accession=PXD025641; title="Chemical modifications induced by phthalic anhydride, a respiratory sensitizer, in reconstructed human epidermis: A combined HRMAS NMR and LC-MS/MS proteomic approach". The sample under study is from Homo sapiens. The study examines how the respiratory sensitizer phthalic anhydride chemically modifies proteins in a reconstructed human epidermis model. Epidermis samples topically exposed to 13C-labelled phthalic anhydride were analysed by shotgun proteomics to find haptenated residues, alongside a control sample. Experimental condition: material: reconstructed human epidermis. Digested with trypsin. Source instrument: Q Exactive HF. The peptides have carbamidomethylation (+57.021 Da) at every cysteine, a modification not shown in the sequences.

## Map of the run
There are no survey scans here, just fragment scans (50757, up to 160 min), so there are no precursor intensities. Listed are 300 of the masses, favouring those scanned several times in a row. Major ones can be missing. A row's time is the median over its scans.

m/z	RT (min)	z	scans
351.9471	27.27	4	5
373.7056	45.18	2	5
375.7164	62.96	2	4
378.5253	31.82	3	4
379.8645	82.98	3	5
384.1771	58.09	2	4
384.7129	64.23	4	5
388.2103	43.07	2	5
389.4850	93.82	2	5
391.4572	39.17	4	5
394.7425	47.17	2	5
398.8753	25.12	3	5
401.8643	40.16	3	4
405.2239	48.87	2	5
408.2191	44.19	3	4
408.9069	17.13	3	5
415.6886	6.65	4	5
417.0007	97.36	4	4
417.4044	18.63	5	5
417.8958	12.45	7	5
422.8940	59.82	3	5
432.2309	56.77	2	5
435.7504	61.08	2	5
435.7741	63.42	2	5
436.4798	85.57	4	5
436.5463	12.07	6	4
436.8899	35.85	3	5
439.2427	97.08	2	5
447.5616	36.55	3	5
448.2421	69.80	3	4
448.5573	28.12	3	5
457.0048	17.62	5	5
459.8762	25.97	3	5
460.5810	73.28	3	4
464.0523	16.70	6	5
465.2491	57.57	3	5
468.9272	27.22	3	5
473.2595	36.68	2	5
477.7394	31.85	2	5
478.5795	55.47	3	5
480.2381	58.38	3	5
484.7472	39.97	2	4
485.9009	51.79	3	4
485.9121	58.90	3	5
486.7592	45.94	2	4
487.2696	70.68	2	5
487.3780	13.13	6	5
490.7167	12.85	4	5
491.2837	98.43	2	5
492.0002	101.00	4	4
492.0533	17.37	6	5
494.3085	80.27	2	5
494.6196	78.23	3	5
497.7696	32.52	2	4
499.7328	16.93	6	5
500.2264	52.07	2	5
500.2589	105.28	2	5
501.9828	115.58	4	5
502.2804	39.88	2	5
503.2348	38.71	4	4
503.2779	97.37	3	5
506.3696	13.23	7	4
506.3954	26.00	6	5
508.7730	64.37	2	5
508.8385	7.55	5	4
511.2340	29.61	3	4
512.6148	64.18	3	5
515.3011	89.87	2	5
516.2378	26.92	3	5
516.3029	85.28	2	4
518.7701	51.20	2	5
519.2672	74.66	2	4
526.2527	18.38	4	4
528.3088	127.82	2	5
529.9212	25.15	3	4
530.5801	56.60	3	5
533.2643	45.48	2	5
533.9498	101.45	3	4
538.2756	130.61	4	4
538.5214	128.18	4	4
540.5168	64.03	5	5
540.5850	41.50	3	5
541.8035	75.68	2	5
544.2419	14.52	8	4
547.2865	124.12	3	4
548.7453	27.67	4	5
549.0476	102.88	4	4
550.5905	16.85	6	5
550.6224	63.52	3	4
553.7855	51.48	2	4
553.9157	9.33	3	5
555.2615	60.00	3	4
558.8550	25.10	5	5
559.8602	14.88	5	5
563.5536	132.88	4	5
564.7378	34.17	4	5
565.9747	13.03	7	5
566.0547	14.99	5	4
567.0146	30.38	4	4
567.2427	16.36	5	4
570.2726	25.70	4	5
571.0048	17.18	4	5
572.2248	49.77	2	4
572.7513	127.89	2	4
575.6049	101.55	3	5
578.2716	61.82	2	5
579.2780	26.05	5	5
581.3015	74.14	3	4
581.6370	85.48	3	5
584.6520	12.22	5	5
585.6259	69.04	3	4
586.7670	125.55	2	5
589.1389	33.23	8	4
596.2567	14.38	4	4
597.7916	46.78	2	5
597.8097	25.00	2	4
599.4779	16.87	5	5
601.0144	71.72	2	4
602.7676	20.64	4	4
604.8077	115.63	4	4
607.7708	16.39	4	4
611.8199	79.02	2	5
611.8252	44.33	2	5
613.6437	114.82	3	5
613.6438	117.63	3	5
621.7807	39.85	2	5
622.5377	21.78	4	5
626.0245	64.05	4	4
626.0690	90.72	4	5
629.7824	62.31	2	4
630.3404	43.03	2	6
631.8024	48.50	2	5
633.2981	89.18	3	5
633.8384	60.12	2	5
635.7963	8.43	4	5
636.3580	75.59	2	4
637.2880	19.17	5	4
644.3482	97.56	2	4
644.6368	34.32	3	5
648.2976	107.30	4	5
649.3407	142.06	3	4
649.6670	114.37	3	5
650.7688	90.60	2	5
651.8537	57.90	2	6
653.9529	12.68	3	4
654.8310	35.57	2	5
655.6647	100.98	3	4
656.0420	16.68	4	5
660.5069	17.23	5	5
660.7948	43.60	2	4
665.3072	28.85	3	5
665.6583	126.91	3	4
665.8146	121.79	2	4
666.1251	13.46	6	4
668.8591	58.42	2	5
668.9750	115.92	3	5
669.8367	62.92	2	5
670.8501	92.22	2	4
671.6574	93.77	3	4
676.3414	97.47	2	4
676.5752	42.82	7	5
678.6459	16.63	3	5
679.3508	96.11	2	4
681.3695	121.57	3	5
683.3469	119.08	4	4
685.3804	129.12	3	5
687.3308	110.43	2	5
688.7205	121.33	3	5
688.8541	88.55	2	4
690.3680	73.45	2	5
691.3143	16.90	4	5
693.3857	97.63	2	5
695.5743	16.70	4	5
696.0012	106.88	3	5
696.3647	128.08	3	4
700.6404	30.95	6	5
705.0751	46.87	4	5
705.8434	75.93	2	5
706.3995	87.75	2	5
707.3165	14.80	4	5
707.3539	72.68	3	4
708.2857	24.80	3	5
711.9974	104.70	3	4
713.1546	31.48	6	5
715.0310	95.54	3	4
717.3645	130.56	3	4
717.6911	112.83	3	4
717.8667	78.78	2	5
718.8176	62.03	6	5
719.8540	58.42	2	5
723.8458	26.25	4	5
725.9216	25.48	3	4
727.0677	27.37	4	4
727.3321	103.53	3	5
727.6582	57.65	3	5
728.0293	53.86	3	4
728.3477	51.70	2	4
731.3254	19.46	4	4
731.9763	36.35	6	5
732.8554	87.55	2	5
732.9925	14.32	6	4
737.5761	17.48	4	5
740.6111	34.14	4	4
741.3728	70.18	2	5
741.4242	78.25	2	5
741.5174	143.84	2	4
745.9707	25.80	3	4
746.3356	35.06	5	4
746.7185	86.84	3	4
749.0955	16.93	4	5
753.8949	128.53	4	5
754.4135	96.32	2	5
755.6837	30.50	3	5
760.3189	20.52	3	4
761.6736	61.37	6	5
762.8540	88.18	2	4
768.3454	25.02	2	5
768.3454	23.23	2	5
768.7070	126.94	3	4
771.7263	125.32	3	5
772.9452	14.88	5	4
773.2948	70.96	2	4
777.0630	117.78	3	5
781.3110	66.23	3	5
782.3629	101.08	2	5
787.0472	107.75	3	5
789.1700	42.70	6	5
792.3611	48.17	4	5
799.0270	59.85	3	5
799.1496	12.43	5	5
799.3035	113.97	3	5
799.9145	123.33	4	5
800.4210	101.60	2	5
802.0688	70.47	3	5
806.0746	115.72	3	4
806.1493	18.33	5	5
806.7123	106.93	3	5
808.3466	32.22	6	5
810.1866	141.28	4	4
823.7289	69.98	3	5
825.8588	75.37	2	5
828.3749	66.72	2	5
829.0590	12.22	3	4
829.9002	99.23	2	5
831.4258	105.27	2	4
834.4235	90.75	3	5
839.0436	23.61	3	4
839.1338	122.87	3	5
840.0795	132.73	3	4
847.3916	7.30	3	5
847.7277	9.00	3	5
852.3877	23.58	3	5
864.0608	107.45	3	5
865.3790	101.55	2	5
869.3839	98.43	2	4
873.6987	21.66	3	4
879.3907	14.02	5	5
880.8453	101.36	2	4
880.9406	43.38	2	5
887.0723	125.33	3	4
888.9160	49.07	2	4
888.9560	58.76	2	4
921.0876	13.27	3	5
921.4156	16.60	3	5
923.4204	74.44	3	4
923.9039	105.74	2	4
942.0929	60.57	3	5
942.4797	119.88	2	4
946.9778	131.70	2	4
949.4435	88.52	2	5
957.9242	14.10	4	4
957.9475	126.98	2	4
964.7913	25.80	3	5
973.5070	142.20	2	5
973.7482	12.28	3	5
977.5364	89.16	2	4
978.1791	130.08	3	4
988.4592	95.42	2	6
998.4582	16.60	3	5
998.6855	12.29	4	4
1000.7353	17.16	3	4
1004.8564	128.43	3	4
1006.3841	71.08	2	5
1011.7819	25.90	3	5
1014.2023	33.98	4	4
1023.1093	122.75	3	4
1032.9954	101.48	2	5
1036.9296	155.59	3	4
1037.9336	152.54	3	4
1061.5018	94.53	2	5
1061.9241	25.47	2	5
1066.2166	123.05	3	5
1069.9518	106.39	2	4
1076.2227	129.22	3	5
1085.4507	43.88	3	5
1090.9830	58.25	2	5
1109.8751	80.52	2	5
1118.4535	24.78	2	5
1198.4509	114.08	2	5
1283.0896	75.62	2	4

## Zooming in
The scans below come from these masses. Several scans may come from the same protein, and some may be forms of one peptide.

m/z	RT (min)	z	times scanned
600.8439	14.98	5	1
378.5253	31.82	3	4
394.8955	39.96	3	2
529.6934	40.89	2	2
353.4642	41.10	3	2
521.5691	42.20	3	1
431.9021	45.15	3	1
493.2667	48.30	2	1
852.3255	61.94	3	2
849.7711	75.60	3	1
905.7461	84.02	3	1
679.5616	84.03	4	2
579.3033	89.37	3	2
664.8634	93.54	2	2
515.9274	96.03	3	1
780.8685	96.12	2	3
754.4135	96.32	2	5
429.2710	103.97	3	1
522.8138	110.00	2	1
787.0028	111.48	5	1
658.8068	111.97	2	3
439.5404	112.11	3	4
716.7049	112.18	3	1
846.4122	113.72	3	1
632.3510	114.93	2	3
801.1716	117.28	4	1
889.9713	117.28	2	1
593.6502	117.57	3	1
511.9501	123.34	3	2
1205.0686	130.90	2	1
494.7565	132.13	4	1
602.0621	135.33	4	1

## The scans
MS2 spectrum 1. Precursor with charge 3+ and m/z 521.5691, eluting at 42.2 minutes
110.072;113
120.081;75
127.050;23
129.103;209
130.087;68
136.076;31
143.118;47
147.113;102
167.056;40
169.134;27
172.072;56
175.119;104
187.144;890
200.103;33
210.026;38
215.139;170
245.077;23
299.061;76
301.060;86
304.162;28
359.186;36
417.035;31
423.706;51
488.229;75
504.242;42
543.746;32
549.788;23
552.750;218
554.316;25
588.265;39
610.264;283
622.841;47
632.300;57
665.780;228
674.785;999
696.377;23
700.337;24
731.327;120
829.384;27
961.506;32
Marked peaks:
175.119 y1
304.162 y2
359.186 y5^2
423.706 y6^2
488.229 y7^2
552.750 y8^2
610.264 y9^2
674.785 y10^2
731.327 y11^2
215.139 b2
700.337 y5-NH3
829.384 y6-NH3
543.746 y8-H2O^2
665.780 y10-H2O^2
187.144 a2
245.077 int. ED
Proposed sequence: TLEDEEEQERER (99%)

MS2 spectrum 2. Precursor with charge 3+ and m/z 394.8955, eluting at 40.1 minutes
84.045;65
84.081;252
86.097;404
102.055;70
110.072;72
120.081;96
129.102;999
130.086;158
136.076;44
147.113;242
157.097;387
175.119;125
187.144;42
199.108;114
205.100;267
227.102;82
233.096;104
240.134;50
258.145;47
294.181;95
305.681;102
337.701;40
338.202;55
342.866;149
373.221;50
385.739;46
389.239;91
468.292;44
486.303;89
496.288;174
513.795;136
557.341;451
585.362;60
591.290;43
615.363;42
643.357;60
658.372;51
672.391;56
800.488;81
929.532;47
Marked peaks:
147.113 y1
389.239 y3
585.362 y5
672.391 y6
800.488 y7
929.532 y8
513.795 y9^2
342.866 y9^3
157.097 b2
130.086 y1-NH3
258.145 y2-H2O
129.102 a2
199.108 int. PE-CO
227.102 int. PE
84.045 imm E-H2O
84.081 imm K-NH3
86.097 imm L/I
102.055 imm E
Proposed sequence: GVPEKSPVLEK (99%)

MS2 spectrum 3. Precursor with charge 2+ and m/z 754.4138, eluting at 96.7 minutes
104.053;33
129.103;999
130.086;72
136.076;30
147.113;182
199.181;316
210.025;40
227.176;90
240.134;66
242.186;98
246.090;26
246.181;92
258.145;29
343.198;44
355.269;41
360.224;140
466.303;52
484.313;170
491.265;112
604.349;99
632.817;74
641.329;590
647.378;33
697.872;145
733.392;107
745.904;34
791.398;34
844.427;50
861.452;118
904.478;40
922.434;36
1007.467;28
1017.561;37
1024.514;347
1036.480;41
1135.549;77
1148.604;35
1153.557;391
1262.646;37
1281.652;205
Marked peaks:
147.113 y1
246.181 y2
360.224 y3
491.265 y4
604.349 y5
733.392 y6
861.452 y7
1024.514 y8
1153.557 y9
1281.652 y10
641.329 y10^2
697.872 y11^2
227.176 b2
355.269 b3
484.313 b4
647.378 b5
904.478 b7
1017.561 b8
1148.604 b9
1262.646 b10
129.103 y1-H2O
130.086 y1-NH3
343.198 y3-NH3
844.427 y7-NH3
1135.549 y9-H2O
632.817 y10-NH3^2
466.303 b4-H2O
199.181 a2
745.904 precursor-NH3^2
240.134 int. KE-H2O
242.186 int. LK
246.090 int. MN
258.145 int. KE
104.053 imm M
136.076 imm Y
Proposed sequence: LLKEYQELMNVK (99%)

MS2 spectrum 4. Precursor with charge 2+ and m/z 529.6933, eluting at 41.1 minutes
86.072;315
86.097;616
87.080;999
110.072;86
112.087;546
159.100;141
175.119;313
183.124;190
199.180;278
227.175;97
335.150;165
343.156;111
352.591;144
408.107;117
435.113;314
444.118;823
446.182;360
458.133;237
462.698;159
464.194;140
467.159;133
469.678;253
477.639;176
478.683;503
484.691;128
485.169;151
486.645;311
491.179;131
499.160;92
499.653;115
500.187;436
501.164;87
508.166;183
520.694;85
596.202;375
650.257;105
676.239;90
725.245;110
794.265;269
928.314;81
Marked peaks:
175.119 y1
335.150 y2
464.194 y3
650.257 y5
227.175 b2
446.182 y3-H2O
199.180 a2
86.097 imm L/I
112.087 imm R-NH3
Proposed sequence: LLEGEECR plus an iron(III) ion in place of three protons (+52.911 Da), site not determined (75%) / something else (25%)

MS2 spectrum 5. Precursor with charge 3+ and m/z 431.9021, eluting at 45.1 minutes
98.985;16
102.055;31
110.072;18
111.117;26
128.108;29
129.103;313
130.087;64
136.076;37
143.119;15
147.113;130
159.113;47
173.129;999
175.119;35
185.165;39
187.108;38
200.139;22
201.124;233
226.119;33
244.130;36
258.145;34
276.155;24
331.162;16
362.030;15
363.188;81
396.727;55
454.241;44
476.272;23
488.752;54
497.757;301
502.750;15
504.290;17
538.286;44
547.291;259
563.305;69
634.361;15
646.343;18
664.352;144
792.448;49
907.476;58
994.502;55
Marked peaks:
147.113 y1
276.155 y2
363.188 y3
476.272 y4
563.305 y5
664.352 y6
792.448 y7
396.727 y7^2
907.476 y8
454.241 y8^2
994.502 y9
497.757 y9^2
547.291 y10^2
201.124 b2
129.103 y1-H2O
130.087 y1-NH3
258.145 y2-H2O
646.343 y6-H2O
488.752 y9-H2O^2
538.286 y10-H2O^2
173.129 a2
159.113 int. VS-CO
187.108 int. VS
244.130 int. DK
331.162 int. SDK
102.055 imm E
Proposed sequence: SLVSDKTSISEK (99%)

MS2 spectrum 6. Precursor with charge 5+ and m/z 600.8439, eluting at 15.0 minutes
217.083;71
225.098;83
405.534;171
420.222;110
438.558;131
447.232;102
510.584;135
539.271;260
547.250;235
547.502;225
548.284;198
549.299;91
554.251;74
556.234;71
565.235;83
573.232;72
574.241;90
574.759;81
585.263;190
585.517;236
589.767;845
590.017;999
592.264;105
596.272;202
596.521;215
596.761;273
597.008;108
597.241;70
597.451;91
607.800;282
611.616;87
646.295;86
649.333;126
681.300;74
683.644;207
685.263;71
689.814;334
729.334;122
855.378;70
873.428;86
Marked peaks: none made
Proposed sequence: none found

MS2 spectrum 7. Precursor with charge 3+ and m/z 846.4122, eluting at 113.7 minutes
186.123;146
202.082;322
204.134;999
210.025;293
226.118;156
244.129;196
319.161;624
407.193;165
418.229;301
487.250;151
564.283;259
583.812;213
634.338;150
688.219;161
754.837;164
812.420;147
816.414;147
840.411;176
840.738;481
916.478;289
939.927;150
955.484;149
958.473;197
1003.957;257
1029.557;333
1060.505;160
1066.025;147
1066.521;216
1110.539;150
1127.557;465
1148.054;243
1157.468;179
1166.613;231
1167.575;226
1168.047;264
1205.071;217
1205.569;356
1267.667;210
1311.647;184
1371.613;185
Marked peaks:
204.134 y2
319.161 y3
418.229 y4
916.478 y8
1029.557 y9
1166.613 y10
583.812 y10^2
1267.667 y11
634.338 y11^2
812.420 y14^2
958.473 y16^2
1066.025 y18^2
1205.071 y20^2
244.129 b2
407.193 b3
1157.468 b9
1371.613 b11
754.837 b12^2
939.927 b15^2
1003.957 b16^2
1060.505 b17^2
186.123 y2-H2O
226.118 b2-H2O
840.411 precursor-H2O^3
840.738 precursor-NH3^3
1066.521 y18^2 M+1
1205.569 y20^2 M+1
Proposed sequence: KDYSQYEENITHLQEQIVDGK (99%)

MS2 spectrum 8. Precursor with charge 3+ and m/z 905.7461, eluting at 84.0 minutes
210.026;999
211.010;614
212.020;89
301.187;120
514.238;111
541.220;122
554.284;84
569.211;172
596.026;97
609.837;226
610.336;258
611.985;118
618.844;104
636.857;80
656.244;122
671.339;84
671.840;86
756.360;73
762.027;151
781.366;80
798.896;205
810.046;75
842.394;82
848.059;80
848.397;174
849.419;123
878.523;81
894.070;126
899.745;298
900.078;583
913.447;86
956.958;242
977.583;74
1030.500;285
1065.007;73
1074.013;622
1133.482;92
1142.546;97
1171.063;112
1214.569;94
Marked peaks:
554.284 y11^2
671.339 y13^2
798.896 y16^2
849.419 y17^2
913.447 y18^2
956.958 y19^2
1030.500 y20^2
1074.013 y21^2
1142.546 y22^2
1171.063 y23^2
1214.569 y24^2
810.046 y24^3
848.059 y25^3
569.211 b5
656.244 b6
1065.007 y21-H2O^2
541.220 a5
899.745 precursor-H2O^3
900.078 precursor-NH3^3
671.840 y13^2 M+1
848.397 y25^3 M+1
Proposed sequence: (+42.01)-MNSGHSFSQTPSASFHGAGGGWGRPR (90%)

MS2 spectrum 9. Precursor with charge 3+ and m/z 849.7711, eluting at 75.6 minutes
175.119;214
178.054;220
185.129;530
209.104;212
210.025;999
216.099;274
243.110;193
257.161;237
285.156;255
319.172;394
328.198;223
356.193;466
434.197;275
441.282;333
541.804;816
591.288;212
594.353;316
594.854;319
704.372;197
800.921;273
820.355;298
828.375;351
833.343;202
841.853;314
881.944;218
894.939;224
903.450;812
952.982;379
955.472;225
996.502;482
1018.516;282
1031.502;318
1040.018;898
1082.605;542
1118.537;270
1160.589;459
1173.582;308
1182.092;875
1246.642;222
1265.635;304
Marked peaks: none made
Proposed sequence: unidentified

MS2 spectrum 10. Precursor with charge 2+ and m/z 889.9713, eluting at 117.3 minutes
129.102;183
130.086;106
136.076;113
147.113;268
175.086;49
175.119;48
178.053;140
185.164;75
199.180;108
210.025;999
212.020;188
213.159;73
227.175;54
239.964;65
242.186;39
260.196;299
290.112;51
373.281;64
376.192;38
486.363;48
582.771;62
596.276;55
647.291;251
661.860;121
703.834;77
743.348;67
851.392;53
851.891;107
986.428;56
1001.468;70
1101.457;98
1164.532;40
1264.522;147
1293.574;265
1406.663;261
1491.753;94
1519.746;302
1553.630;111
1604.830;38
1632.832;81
Marked peaks:
147.113 y1
260.196 y2
373.281 y3
486.363 y4
661.860 y10^2
213.159 b2
1001.468 b8
1164.532 b9
582.771 b9^2
1293.574 b10
647.291 b10^2
1406.663 b11
703.834 b11^2
1519.746 b12
1632.832 b13
129.102 y1-H2O
130.086 y1-NH3
242.186 y2-H2O
185.164 a2
1491.753 a12
1604.830 a13
199.180 int. LI-CO
227.175 int. LI
136.076 imm Y
Proposed sequence: VLEDMRQEYELIIK (99%)

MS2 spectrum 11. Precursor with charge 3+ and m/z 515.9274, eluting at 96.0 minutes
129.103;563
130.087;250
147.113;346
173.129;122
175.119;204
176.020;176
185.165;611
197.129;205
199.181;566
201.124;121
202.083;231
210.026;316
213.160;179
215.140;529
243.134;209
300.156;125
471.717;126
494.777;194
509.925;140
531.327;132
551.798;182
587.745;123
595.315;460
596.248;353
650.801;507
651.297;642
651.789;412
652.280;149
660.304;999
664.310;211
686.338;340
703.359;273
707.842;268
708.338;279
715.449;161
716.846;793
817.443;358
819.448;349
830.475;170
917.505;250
Compared with scan 3, this peptide measures about 37.95 Da heavier. Shared peaks include scan 3's y1. Moved by the same mass, divided by the ion's charge: that scan's y10^2 to 660.304, y11^2 to 716.846.
Marked peaks:
147.113 y1
660.304 y10^2
716.846 y11^2
471.717 b7^2
650.801 b10^2
129.103 y1-H2O
130.087 y1-NH3
587.745 y9-NH3^2
651.297 y10-H2O^2
651.789 y10-NH3^2
707.842 y11-H2O^2
708.338 y11-NH3^2
199.181 a2
509.925 precursor-H2O^3
Proposed sequence: LLKEYQELMNVK, carrying a calcium ion in place of two protons (+37.947 Da) at an undetermined site (90%)

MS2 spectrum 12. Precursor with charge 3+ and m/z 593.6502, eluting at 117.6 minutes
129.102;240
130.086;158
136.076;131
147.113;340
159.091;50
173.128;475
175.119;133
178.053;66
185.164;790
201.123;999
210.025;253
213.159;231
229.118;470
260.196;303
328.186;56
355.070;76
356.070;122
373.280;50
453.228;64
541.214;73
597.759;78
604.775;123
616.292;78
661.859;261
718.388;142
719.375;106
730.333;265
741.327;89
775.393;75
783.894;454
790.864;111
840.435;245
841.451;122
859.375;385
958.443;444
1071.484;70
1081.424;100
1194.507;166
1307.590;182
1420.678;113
The same neutral mass as scan 10, in a different charge state and at about the same time. Recurring here: scan 10's b2, y1, y2, y3 and y10^2.
Marked peaks:
147.113 y1
260.196 y2
373.280 y3
661.859 y10^2
719.375 y11^2
783.894 y12^2
840.435 y13^2
213.159 b2
129.102 y1-H2O
130.086 y1-NH3
185.164 a2
136.076 imm Y
Proposed sequence: VLEDMRQEYELIIK (99%)

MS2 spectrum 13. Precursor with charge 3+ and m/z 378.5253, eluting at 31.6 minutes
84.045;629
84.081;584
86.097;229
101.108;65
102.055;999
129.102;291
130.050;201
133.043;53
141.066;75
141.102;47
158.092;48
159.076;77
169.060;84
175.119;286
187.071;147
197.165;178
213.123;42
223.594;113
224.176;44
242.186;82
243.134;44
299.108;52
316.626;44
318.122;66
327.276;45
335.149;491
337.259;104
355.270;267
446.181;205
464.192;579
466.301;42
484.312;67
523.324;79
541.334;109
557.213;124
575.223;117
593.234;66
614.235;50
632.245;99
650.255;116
Marked peaks:
175.119 y1
335.149 y2
464.192 y3
593.234 y4
650.255 y5
242.186 b2
355.270 b3
484.312 b4
541.334 b5
158.092 y1-NH3
318.122 y2-NH3
446.181 y3-H2O
223.594 y3-H2O^2
575.223 y4-H2O
632.245 y5-H2O
316.626 y5-H2O^2
224.176 b2-H2O
337.259 b3-H2O
466.301 b4-H2O
523.324 b5-H2O
101.108 a1
327.276 a3
159.076 int. EG-CO
169.060 int. EG-H2O
187.071 int. EG
243.134 int. LE
84.045 imm E-H2O
84.081 imm K-NH3
86.097 imm L/I
102.055 imm E
133.043 imm C(cam)
Proposed sequence: KLLEGEECR (99%)

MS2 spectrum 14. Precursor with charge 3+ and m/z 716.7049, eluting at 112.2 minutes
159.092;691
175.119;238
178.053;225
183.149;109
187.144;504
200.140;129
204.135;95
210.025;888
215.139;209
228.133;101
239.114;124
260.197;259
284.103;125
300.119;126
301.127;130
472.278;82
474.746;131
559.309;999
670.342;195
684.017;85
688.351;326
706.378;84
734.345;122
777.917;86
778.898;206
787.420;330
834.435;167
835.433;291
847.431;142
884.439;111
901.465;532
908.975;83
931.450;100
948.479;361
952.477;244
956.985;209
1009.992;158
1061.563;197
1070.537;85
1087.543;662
Marked peaks:
260.197 y2
559.309 y5
688.351 y6
787.420 y7
901.465 y8
1087.543 y9
215.139 b2
472.278 b4
706.378 b6
834.435 b7
948.479 b8
474.746 b8^2
1061.563 b9
670.342 y6-H2O
884.439 y8-NH3
931.450 b8-NH3
187.144 a2
200.140 int. NI-CO
228.133 int. NI
300.119 int. PSD
301.127 int. WN
159.092 imm W
Proposed sequence: TIKEYAQNIWNVEPSDLK (99%)

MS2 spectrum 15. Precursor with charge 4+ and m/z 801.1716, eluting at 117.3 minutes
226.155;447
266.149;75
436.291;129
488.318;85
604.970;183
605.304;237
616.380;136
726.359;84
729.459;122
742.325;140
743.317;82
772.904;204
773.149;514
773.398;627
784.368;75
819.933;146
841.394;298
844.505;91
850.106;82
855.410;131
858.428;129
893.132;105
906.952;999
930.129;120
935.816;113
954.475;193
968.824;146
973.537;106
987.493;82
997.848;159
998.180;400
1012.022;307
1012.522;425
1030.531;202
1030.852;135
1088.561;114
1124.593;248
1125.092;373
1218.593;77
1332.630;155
Marked peaks:
488.318 y4
616.380 y5
729.459 y6
844.505 y7
973.537 y8
1088.561 y9
1332.630 y11
858.428 y15^2
906.952 y16^2
604.970 y16^3
1012.022 y18^2
1124.593 y20^2
935.816 y25^3
968.824 y26^3
997.848 y27^3
772.904 y28^4
726.359 b7
855.410 b8
954.475 b9
226.155 int. PK
266.149 int. PPA
436.291 int. PKPL
605.304 y16^3 M+1
773.149 y28^4 M+1
773.398 y28^4 M+2
998.180 y27^3 M+1
1012.522 y18^2 M+1
1125.092 y20^2 M+1
Proposed sequence: LPSVEEAEVPKPLPPASKDEDEDIQSILR (99%)

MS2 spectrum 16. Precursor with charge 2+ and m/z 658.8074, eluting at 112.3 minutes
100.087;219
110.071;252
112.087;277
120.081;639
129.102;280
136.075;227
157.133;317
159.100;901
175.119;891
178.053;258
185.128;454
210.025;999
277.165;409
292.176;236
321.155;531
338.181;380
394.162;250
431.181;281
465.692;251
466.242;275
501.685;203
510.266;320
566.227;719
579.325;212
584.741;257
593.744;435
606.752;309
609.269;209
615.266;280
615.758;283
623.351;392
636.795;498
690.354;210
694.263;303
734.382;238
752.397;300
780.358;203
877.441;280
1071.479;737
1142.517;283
Marked peaks:
175.119 y1
338.181 y2
510.266 y4
623.351 y5
752.397 y6
185.128 b2
694.263 b6
321.155 y2-NH3
734.382 y6-H2O
501.685 y8-NH3^2
593.744 y10-NH3^2
157.133 a2
112.087 imm R-NH3
136.075 imm Y
Proposed sequence: LALDVEIATYR + an iron(III) ion in place of three protons (+52.911 Da) (site open) (90%)

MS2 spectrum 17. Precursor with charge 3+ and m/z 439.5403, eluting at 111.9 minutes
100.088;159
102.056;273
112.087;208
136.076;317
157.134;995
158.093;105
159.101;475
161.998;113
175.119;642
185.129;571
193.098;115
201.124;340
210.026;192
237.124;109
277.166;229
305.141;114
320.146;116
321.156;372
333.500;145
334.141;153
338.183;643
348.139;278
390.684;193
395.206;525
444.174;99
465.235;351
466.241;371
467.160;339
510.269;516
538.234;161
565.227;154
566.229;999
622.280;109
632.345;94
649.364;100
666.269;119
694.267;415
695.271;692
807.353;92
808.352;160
The same neutral mass as scan 16, in a different charge state and at about the same time. The peaks in common include that scan's b2, b6, y1, y2 and y4.
Marked peaks:
175.119 y1
338.183 y2
510.269 y4
185.129 b2
565.227 b5
694.267 b6
807.353 b7
158.093 y1-NH3
321.156 y2-NH3
157.134 a2
666.269 a6
102.056 imm E
112.087 imm R-NH3
136.076 imm Y
Proposed sequence: LALDVEIATYR and an iron(III) ion in place of three protons (+52.911 Da), position not fixed by the fragments (90%)

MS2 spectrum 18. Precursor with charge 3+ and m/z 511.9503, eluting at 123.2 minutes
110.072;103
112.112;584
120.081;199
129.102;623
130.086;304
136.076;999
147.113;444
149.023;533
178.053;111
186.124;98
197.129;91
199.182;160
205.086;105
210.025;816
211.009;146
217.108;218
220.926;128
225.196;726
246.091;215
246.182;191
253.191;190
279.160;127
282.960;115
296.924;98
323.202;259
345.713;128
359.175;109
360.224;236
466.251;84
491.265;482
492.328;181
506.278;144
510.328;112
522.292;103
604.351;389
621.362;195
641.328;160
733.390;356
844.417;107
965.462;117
Relative to scan 3, the neutral mass is about 26.02 Da heavier. Shared peaks include scan 3's y1, y2, y3, y4, y5, y6 and y10^2. Moved by the same mass: scan 3's b2 to 253.191, b4 to 510.328.
Marked peaks:
147.113 y1
246.182 y2
360.224 y3
491.265 y4
604.351 y5
733.390 y6
641.328 y10^2
253.191 b2
510.328 b4
522.292 b8^2
129.102 y1-H2O
130.086 y1-NH3
844.417 y7-NH3
112.112 a1
225.196 a2
506.278 precursor-NH3^3
246.091 int. MN
359.175 int. LMN
136.076 imm Y
Proposed sequence: (+26.02)-LLKEYQELMNVK (80%) / something else (20%)

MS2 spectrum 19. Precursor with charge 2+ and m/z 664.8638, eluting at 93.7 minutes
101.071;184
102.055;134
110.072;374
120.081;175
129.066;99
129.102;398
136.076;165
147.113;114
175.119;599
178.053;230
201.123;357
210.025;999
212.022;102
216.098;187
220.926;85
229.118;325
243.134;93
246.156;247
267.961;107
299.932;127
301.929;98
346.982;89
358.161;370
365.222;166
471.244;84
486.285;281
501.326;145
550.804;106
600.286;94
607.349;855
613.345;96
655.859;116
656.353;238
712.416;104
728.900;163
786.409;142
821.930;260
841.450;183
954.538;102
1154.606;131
Marked peaks:
175.119 y1
501.326 y4
365.222 y6^2
486.285 y8^2
550.804 y9^2
607.349 y10^2
229.118 b2
358.161 b3
471.244 b4
600.286 b5
1154.606 b10
613.345 y5-NH3
712.416 y6-NH3
841.450 y7-NH3
954.538 y8-NH3
201.123 a2
655.859 precursor-H2O^2
656.353 precursor-NH3^2
243.134 int. LE
102.055 imm E
Proposed sequence: DLEIEVEGLRR (99%)

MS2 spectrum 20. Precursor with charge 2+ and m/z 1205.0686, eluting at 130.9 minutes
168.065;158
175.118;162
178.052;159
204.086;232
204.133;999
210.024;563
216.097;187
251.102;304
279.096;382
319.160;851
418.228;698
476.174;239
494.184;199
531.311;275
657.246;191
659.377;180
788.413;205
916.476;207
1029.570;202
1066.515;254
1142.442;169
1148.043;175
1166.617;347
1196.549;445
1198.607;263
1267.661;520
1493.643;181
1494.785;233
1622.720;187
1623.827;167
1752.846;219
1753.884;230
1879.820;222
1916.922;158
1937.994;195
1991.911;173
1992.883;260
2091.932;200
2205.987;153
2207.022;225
Compared with scan 7, this peptide measures about 128.09 Da lighter. Shared peaks include that scan's y2, y3, y4, y8, y9, y10 and y11. Shifted by that mass: that scan's b3 to 279.096 (b2 here).
Marked peaks:
204.133 y2
319.160 y3
418.228 y4
531.311 y5
659.377 y6
788.413 y7
916.476 y8
1029.570 y9
1166.617 y10
1267.661 y11
1494.785 y13
1623.827 y14
1752.846 y15
279.096 b2
494.184 b4
657.246 b5
1142.442 b9
1493.643 b12
1991.911 b16
2205.987 b18
476.174 b4-H2O
251.102 a2
1196.549 precursor-NH3^2
216.097 int. SQ
Proposed sequence: DYSQYEENITHLQEQIVDGK (99%)

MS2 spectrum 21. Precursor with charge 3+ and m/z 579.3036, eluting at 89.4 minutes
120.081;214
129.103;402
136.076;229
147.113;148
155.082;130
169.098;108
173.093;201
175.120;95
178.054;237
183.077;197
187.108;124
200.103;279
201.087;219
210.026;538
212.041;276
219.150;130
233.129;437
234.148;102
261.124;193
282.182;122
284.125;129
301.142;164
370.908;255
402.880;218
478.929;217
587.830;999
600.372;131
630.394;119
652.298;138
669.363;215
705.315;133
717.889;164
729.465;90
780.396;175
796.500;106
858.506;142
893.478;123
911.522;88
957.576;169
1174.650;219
Marked peaks:
147.113 y1
234.148 y2
652.298 y6
780.396 y7
893.478 y8
1174.650 y11
587.830 y11^2
669.363 y12^2
717.889 y13^2
478.929 y13^3
201.087 b2
129.103 y1-H2O
183.077 b2-H2O
284.125 b3-H2O
173.093 a2
282.182 int. PAL
136.076 imm Y
Proposed sequence: EATPYPALIKDTAMSK (99%)

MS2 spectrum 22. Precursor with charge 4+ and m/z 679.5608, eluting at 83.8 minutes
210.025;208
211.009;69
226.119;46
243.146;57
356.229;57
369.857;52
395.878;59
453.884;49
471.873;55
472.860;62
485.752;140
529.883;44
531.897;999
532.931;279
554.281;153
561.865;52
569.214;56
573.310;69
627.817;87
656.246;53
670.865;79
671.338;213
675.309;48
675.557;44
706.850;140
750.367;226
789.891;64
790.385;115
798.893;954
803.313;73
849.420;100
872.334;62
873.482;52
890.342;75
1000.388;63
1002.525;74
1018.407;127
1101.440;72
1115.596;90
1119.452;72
Same neutral mass as scan 8, at another charge and at about the same time. Recurring here: scan 8's b5, b6, y11^2, y13^2, y16^2 and y17^2.
Marked peaks:
485.752 y10^2
554.281 y11^2
369.857 y11^3
627.817 y12^2
671.338 y13^2
706.850 y14^2
750.367 y15^2
798.893 y16^2
532.931 y16^3
849.420 y17^2
569.214 b5
656.246 b6
803.313 b7
890.342 b8
1018.407 b9
1119.452 b10
789.891 y16-H2O^2
790.385 y16-NH3^2
872.334 b8-H2O
1000.388 b9-H2O
1101.440 b10-H2O
675.309 precursor-NH3^4
675.557 precursor-NH3^4 M+1
Proposed sequence: (+42.01)-MNSGHSFSQTPSASFHGAGGGWGRPR (99%)

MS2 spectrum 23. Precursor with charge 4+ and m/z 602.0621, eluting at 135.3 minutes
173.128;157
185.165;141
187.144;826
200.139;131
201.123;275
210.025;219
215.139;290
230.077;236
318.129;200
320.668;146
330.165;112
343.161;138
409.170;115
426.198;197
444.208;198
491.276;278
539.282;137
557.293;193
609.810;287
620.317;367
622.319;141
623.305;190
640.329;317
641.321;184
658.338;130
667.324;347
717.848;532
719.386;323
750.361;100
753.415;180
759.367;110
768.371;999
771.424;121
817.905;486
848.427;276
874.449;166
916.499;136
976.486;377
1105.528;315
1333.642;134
Marked peaks:
491.276 y4
620.317 y5
719.386 y6
848.427 y7
976.486 y8
1105.528 y9
609.810 y10^2
1333.642 y11
667.324 y11^2
717.848 y12^2
768.371 y13^2
817.905 y14^2
874.449 y15^2
215.139 b2
330.165 b3
444.208 b4
557.293 b5
658.338 b6
771.424 b7
759.367 y13-H2O^2
426.198 b4-H2O
539.282 b5-H2O
640.329 b6-H2O
753.415 b7-H2O
187.144 a2
173.128 int. VT-CO
201.123 int. VT
230.077 int. DN
318.129 int. TTD
343.161 int. LDN
Proposed sequence: TLDNLTIVTTDLEQEVEGMRK (99%)

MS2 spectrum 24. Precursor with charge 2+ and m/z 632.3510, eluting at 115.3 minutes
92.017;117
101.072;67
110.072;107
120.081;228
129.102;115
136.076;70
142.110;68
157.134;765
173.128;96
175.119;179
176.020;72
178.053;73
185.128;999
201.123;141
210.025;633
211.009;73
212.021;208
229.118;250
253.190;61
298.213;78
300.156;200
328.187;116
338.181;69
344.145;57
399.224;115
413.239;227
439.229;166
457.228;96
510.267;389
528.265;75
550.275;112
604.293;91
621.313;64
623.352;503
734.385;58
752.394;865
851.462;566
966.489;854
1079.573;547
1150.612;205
Against scan 17, the neutral mass is about 52.91 Da lighter. The peaks in common include that scan's b2, y1, y2 and y4.
Marked peaks:
175.119 y1
338.181 y2
439.229 y3
510.267 y4
623.352 y5
752.394 y6
851.462 y7
966.489 y8
1079.573 y9
1150.612 y10
185.128 b2
298.213 b3
413.239 b4
734.385 y6-H2O
157.134 a2
201.123 int. LD-CO
229.118 int. LD
300.156 int. ALD
328.187 int. LDV
344.145 int. DVE
399.224 int. ALDV
457.228 int. LDVE
136.076 imm Y
Proposed sequence: LALDVEIATYR (99%)

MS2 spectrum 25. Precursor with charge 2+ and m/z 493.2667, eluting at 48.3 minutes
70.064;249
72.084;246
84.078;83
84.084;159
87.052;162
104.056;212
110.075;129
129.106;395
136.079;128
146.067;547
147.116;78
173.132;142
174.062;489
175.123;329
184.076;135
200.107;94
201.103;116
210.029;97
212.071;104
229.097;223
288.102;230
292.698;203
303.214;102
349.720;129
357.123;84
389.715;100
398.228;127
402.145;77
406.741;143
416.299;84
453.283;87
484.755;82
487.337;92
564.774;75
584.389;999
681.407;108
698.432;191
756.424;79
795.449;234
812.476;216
Marked peaks:
303.214 y2
416.299 y3
487.337 y4
584.389 y5
292.698 y5^2
698.432 y6
349.720 y6^2
812.476 y7
406.741 y7^2
288.102 b2
402.145 b3
681.407 y6-NH3
795.449 y7-NH3
398.228 y7-NH3^2
484.755 precursor-NH3^2
70.064 imm P
Proposed sequence: (+26.02)-M(+15.99)NNPAIKR (90%)

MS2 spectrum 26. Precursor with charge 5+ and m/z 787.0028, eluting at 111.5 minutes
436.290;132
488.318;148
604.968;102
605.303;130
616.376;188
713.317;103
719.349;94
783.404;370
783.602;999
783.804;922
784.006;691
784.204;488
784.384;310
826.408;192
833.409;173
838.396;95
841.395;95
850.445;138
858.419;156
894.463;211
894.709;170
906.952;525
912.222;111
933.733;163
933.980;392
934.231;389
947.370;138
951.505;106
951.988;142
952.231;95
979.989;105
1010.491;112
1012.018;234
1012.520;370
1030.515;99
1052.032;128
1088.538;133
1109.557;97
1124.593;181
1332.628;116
Against scan 15, the neutral mass is about 729.32 Da heavier. Shared peaks include that scan's y4, y5, y11, y15^2, y16^2, y16^3, y18^2 and y20^2.
Marked peaks:
488.318 y4
616.376 y5
1332.628 y11
858.419 y15^2
906.952 y16^2
604.968 y16^3
1012.018 y18^2
1124.593 y20^2
713.317 b7-NH3
826.408 b8-NH3
1010.491 b10-NH3
1109.557 b11-NH3
719.349 b14-H2O^2
833.409 b16-H2O^2
783.404 precursor-H2O^5
783.602 precursor-NH3^5
436.290 int. PKPL
605.303 y16^3 M+1
783.804 precursor-NH3^5 M+1
784.006 precursor-NH3^5 M+2
784.204 precursor-NH3^5 M+3
1012.520 y18^2 M+1
Proposed sequence: QASASERLPSVEEAEVPKPLPPASKDEDEDIQSILR (60%) / something else (40%)

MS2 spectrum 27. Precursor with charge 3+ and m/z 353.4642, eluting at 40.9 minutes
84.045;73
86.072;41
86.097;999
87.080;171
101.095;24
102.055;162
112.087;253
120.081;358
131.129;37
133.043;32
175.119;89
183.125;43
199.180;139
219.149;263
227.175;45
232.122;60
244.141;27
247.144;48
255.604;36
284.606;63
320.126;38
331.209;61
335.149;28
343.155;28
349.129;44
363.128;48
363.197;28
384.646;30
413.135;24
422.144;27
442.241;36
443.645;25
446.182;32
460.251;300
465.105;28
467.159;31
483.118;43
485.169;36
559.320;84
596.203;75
Marked peaks: none made
Proposed sequence: unassigned

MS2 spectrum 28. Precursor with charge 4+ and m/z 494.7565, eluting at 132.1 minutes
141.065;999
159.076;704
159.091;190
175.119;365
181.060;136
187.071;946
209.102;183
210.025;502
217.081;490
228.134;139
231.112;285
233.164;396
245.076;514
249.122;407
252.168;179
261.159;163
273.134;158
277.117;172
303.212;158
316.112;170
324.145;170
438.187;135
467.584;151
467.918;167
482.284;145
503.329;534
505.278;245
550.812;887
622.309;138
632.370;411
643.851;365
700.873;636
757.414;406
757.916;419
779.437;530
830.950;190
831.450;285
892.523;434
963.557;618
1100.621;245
Marked peaks:
175.119 y1
303.212 y2
503.329 y4
252.168 y4^2
632.370 y5
779.437 y6
892.523 y7
963.557 y8
482.284 y8^2
1100.621 y9
550.812 y9^2
643.851 y10^2
700.873 y11^2
467.584 y11^3
757.414 y12^2
505.278 y12^3
830.950 y13^2
187.071 b2
316.112 b3
159.076 a2
209.102 int. HA
217.081 int. ES
228.134 int. LN
233.164 int. FL-CO
245.076 int. DE
249.122 int. EF-CO
261.159 int. FL
277.117 int. EF
324.145 int. WH
438.187 int. NWH
159.091 imm W
467.918 y11^3 M+1
757.916 y12^2 M+1
831.450 y13^2 M+1
Proposed sequence: ADEFLNWHALFESIKR (99%)

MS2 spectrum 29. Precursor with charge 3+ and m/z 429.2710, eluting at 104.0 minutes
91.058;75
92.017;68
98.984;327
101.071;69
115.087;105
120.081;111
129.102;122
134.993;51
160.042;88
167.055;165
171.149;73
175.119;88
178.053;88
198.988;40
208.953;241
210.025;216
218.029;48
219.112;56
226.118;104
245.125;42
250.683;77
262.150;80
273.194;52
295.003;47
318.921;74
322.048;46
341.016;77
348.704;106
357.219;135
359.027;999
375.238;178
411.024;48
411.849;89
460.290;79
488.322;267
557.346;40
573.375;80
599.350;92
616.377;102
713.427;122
Marked peaks:
175.119 y1
262.150 y2
375.238 y3
488.322 y4
616.377 y5
713.427 y6
357.219 y6^2
460.290 b4
573.375 b5
245.125 y2-NH3
599.350 y5-NH3
348.704 y6-NH3^2
101.071 imm Q
120.081 imm F
Proposed sequence: LKAFIPQLLSR (99%)

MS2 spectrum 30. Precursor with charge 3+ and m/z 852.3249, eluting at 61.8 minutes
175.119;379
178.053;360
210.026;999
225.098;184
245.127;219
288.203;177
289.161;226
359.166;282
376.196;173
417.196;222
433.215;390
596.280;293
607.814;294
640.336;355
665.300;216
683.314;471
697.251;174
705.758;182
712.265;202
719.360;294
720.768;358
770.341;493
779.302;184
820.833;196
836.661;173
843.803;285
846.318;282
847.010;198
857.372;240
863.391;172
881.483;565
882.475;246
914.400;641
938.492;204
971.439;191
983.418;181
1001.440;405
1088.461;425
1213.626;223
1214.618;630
Marked peaks: none made
Proposed sequence: no peptide assigned

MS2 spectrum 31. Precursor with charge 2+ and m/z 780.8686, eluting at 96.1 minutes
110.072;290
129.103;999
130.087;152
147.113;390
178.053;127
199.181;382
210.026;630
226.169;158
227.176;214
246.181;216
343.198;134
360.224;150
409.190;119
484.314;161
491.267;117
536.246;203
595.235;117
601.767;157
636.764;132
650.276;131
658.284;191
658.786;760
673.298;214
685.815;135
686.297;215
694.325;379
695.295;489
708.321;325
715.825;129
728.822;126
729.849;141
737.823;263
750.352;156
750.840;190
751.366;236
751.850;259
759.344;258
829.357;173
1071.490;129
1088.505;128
Relative to scan 3, this peptide measures about 52.91 Da heavier. The peaks in common include that scan's b2, b4, y1, y2, y3 and y4.
Marked peaks:
147.113 y1
246.181 y2
360.224 y3
491.267 y4
227.176 b2
484.314 b4
658.284 b10^2
129.103 y1-H2O
130.087 y1-NH3
343.198 y3-NH3
658.786 y10-H2O^2
199.181 a2
Proposed sequence: LLKEYQELMNVK with an iron(III) ion in place of three protons (+52.911 Da) (unlocalised) (90%)

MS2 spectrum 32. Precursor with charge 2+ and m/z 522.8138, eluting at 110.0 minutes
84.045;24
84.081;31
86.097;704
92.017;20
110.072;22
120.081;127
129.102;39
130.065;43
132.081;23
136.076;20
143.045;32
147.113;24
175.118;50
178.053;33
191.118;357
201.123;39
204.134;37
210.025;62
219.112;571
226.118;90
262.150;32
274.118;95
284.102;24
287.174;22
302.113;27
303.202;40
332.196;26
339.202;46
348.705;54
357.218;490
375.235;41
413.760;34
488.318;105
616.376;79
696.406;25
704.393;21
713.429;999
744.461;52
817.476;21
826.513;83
Compared with scan 29, this peptide measures about 241.18 Da lighter. The peaks in common include that scan's y1, y2, y3, y4, y5, y6 and y6^2. Shifted by that mass: that scan's b4 to 219.112 (b2 here), b5 to 332.196 (b3 here).
Marked peaks:
175.118 y1
262.150 y2
375.235 y3
488.318 y4
616.376 y5
713.429 y6
357.218 y6^2
826.513 y7
413.760 y7^2
219.112 b2
332.196 b3
696.406 y6-NH3
348.705 y6-NH3^2
191.118 a2
201.123 int. LS
226.118 int. PQ
339.202 int. IPQ
84.045 imm Q-NH3
86.097 imm L/I
120.081 imm F
Proposed sequence: AFIPQLLSR (99%)

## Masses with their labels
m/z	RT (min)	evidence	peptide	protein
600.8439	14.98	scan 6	unknown	-
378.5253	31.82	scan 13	KLLEGEECR	KRT6A (or a close relative)
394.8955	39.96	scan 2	GVPEKSPVLEK	LAD1
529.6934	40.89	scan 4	LLEGEECR and an iron(III) ion in place of three protons (+52.911 Da), position not fixed by the fragments (uncertain)	KRT6A (or a close relative), if the peptide is right
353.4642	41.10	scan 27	unknown	-
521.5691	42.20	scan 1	TLEDEEEQERER	LAD1
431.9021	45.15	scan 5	SLVSDKTSISEK	LAD1
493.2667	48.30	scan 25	(+26.02)-M(+15.99)NNPAIKR	IDE
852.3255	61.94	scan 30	unknown	-
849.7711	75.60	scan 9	unknown	-
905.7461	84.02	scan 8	(+42.01)-MNSGHSFSQTPSASFHGAGGGWGRPR	KRT23 (or a close relative)
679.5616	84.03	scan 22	(+42.01)-MNSGHSFSQTPSASFHGAGGGWGRPR	KRT23 (or a close relative)
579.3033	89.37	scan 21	EATPYPALIKDTAMSK	IDE
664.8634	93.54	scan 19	DLEIEVEGLRR	KRT23 (or a close relative)
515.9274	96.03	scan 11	LLKEYQELMNVK + a calcium ion in place of two protons (+37.947 Da) (site open)	KRT6A (or a close relative)
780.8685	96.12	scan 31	LLKEYQELMNVK, carrying an iron(III) ion in place of three protons (+52.911 Da) at an undetermined site	KRT6A (or a close relative)
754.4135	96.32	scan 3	LLKEYQELMNVK	KRT6A (or a close relative)
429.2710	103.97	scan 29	LKAFIPQLLSR	IDE
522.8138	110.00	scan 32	AFIPQLLSR	IDE
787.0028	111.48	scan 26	QASASERLPSVEEAEVPKPLPPASKDEDEDIQSILR (uncertain)	LAD1, if the peptide is right
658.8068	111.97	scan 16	LALDVEIATYR, carrying an iron(III) ion in place of three protons (+52.911 Da) at an undetermined site	KRT6A (or a close relative)
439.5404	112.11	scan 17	LALDVEIATYR and an iron(III) ion in place of three protons (+52.911 Da), position not fixed by the fragments	KRT6A (or a close relative)
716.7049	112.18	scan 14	TIKEYAQNIWNVEPSDLK	PYGL
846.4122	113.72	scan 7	KDYSQYEENITHLQEQIVDGK	KRT23 (or a close relative)
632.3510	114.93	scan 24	LALDVEIATYR	KRT6A (or a close relative)
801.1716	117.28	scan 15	LPSVEEAEVPKPLPPASKDEDEDIQSILR	LAD1
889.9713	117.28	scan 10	VLEDMRQEYELIIK	KRT23 (or a close relative)
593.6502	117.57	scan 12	VLEDMRQEYELIIK	KRT23 (or a close relative)
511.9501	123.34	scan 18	(+26.02)-LLKEYQELMNVK (uncertain)	KRT6A (or a close relative), if the peptide is right
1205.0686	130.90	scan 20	DYSQYEENITHLQEQIVDGK	KRT23 (or a close relative)
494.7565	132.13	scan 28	ADEFLNWHALFESIKR	KRTDAP (or a close relative)
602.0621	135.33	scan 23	TLDNLTIVTTDLEQEVEGMRK	KRT23 (or a close relative)

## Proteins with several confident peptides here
- Scans 1, 2, 5 and 15: 4 peptides of Ladinin-1 (LAD1, O00515). These scans cover residues 19-30, 62-90, 172-182 and 194-205 of its 517 residues. Scan 26 may belong here too.
- Scans 3, 11, 13, 16, 17, 24 and 31: 3 peptides of Keratin, type II cytoskeletal 6A (KRT6A, P02538). These scans cover residues 444-475 of its 564 residues. Each could also come from a close relative. Scans 4 and 18 may belong here too.
- Scans 7, 8, 10, 12, 19, 20, 22 and 23: 6 peptides of Keratin, type I cytoskeletal 23 (KRT23, Q9C075). These scans cover residues 1-26, 117-137, 170-201 and 240-253 of its 422 residues.
- Scans 21, 25, 29 and 32: 4 peptides of Insulin-degrading enzyme (IDE, P14735). These scans cover residues 42-49, 543-558 and 712-722 of its 1019 residues.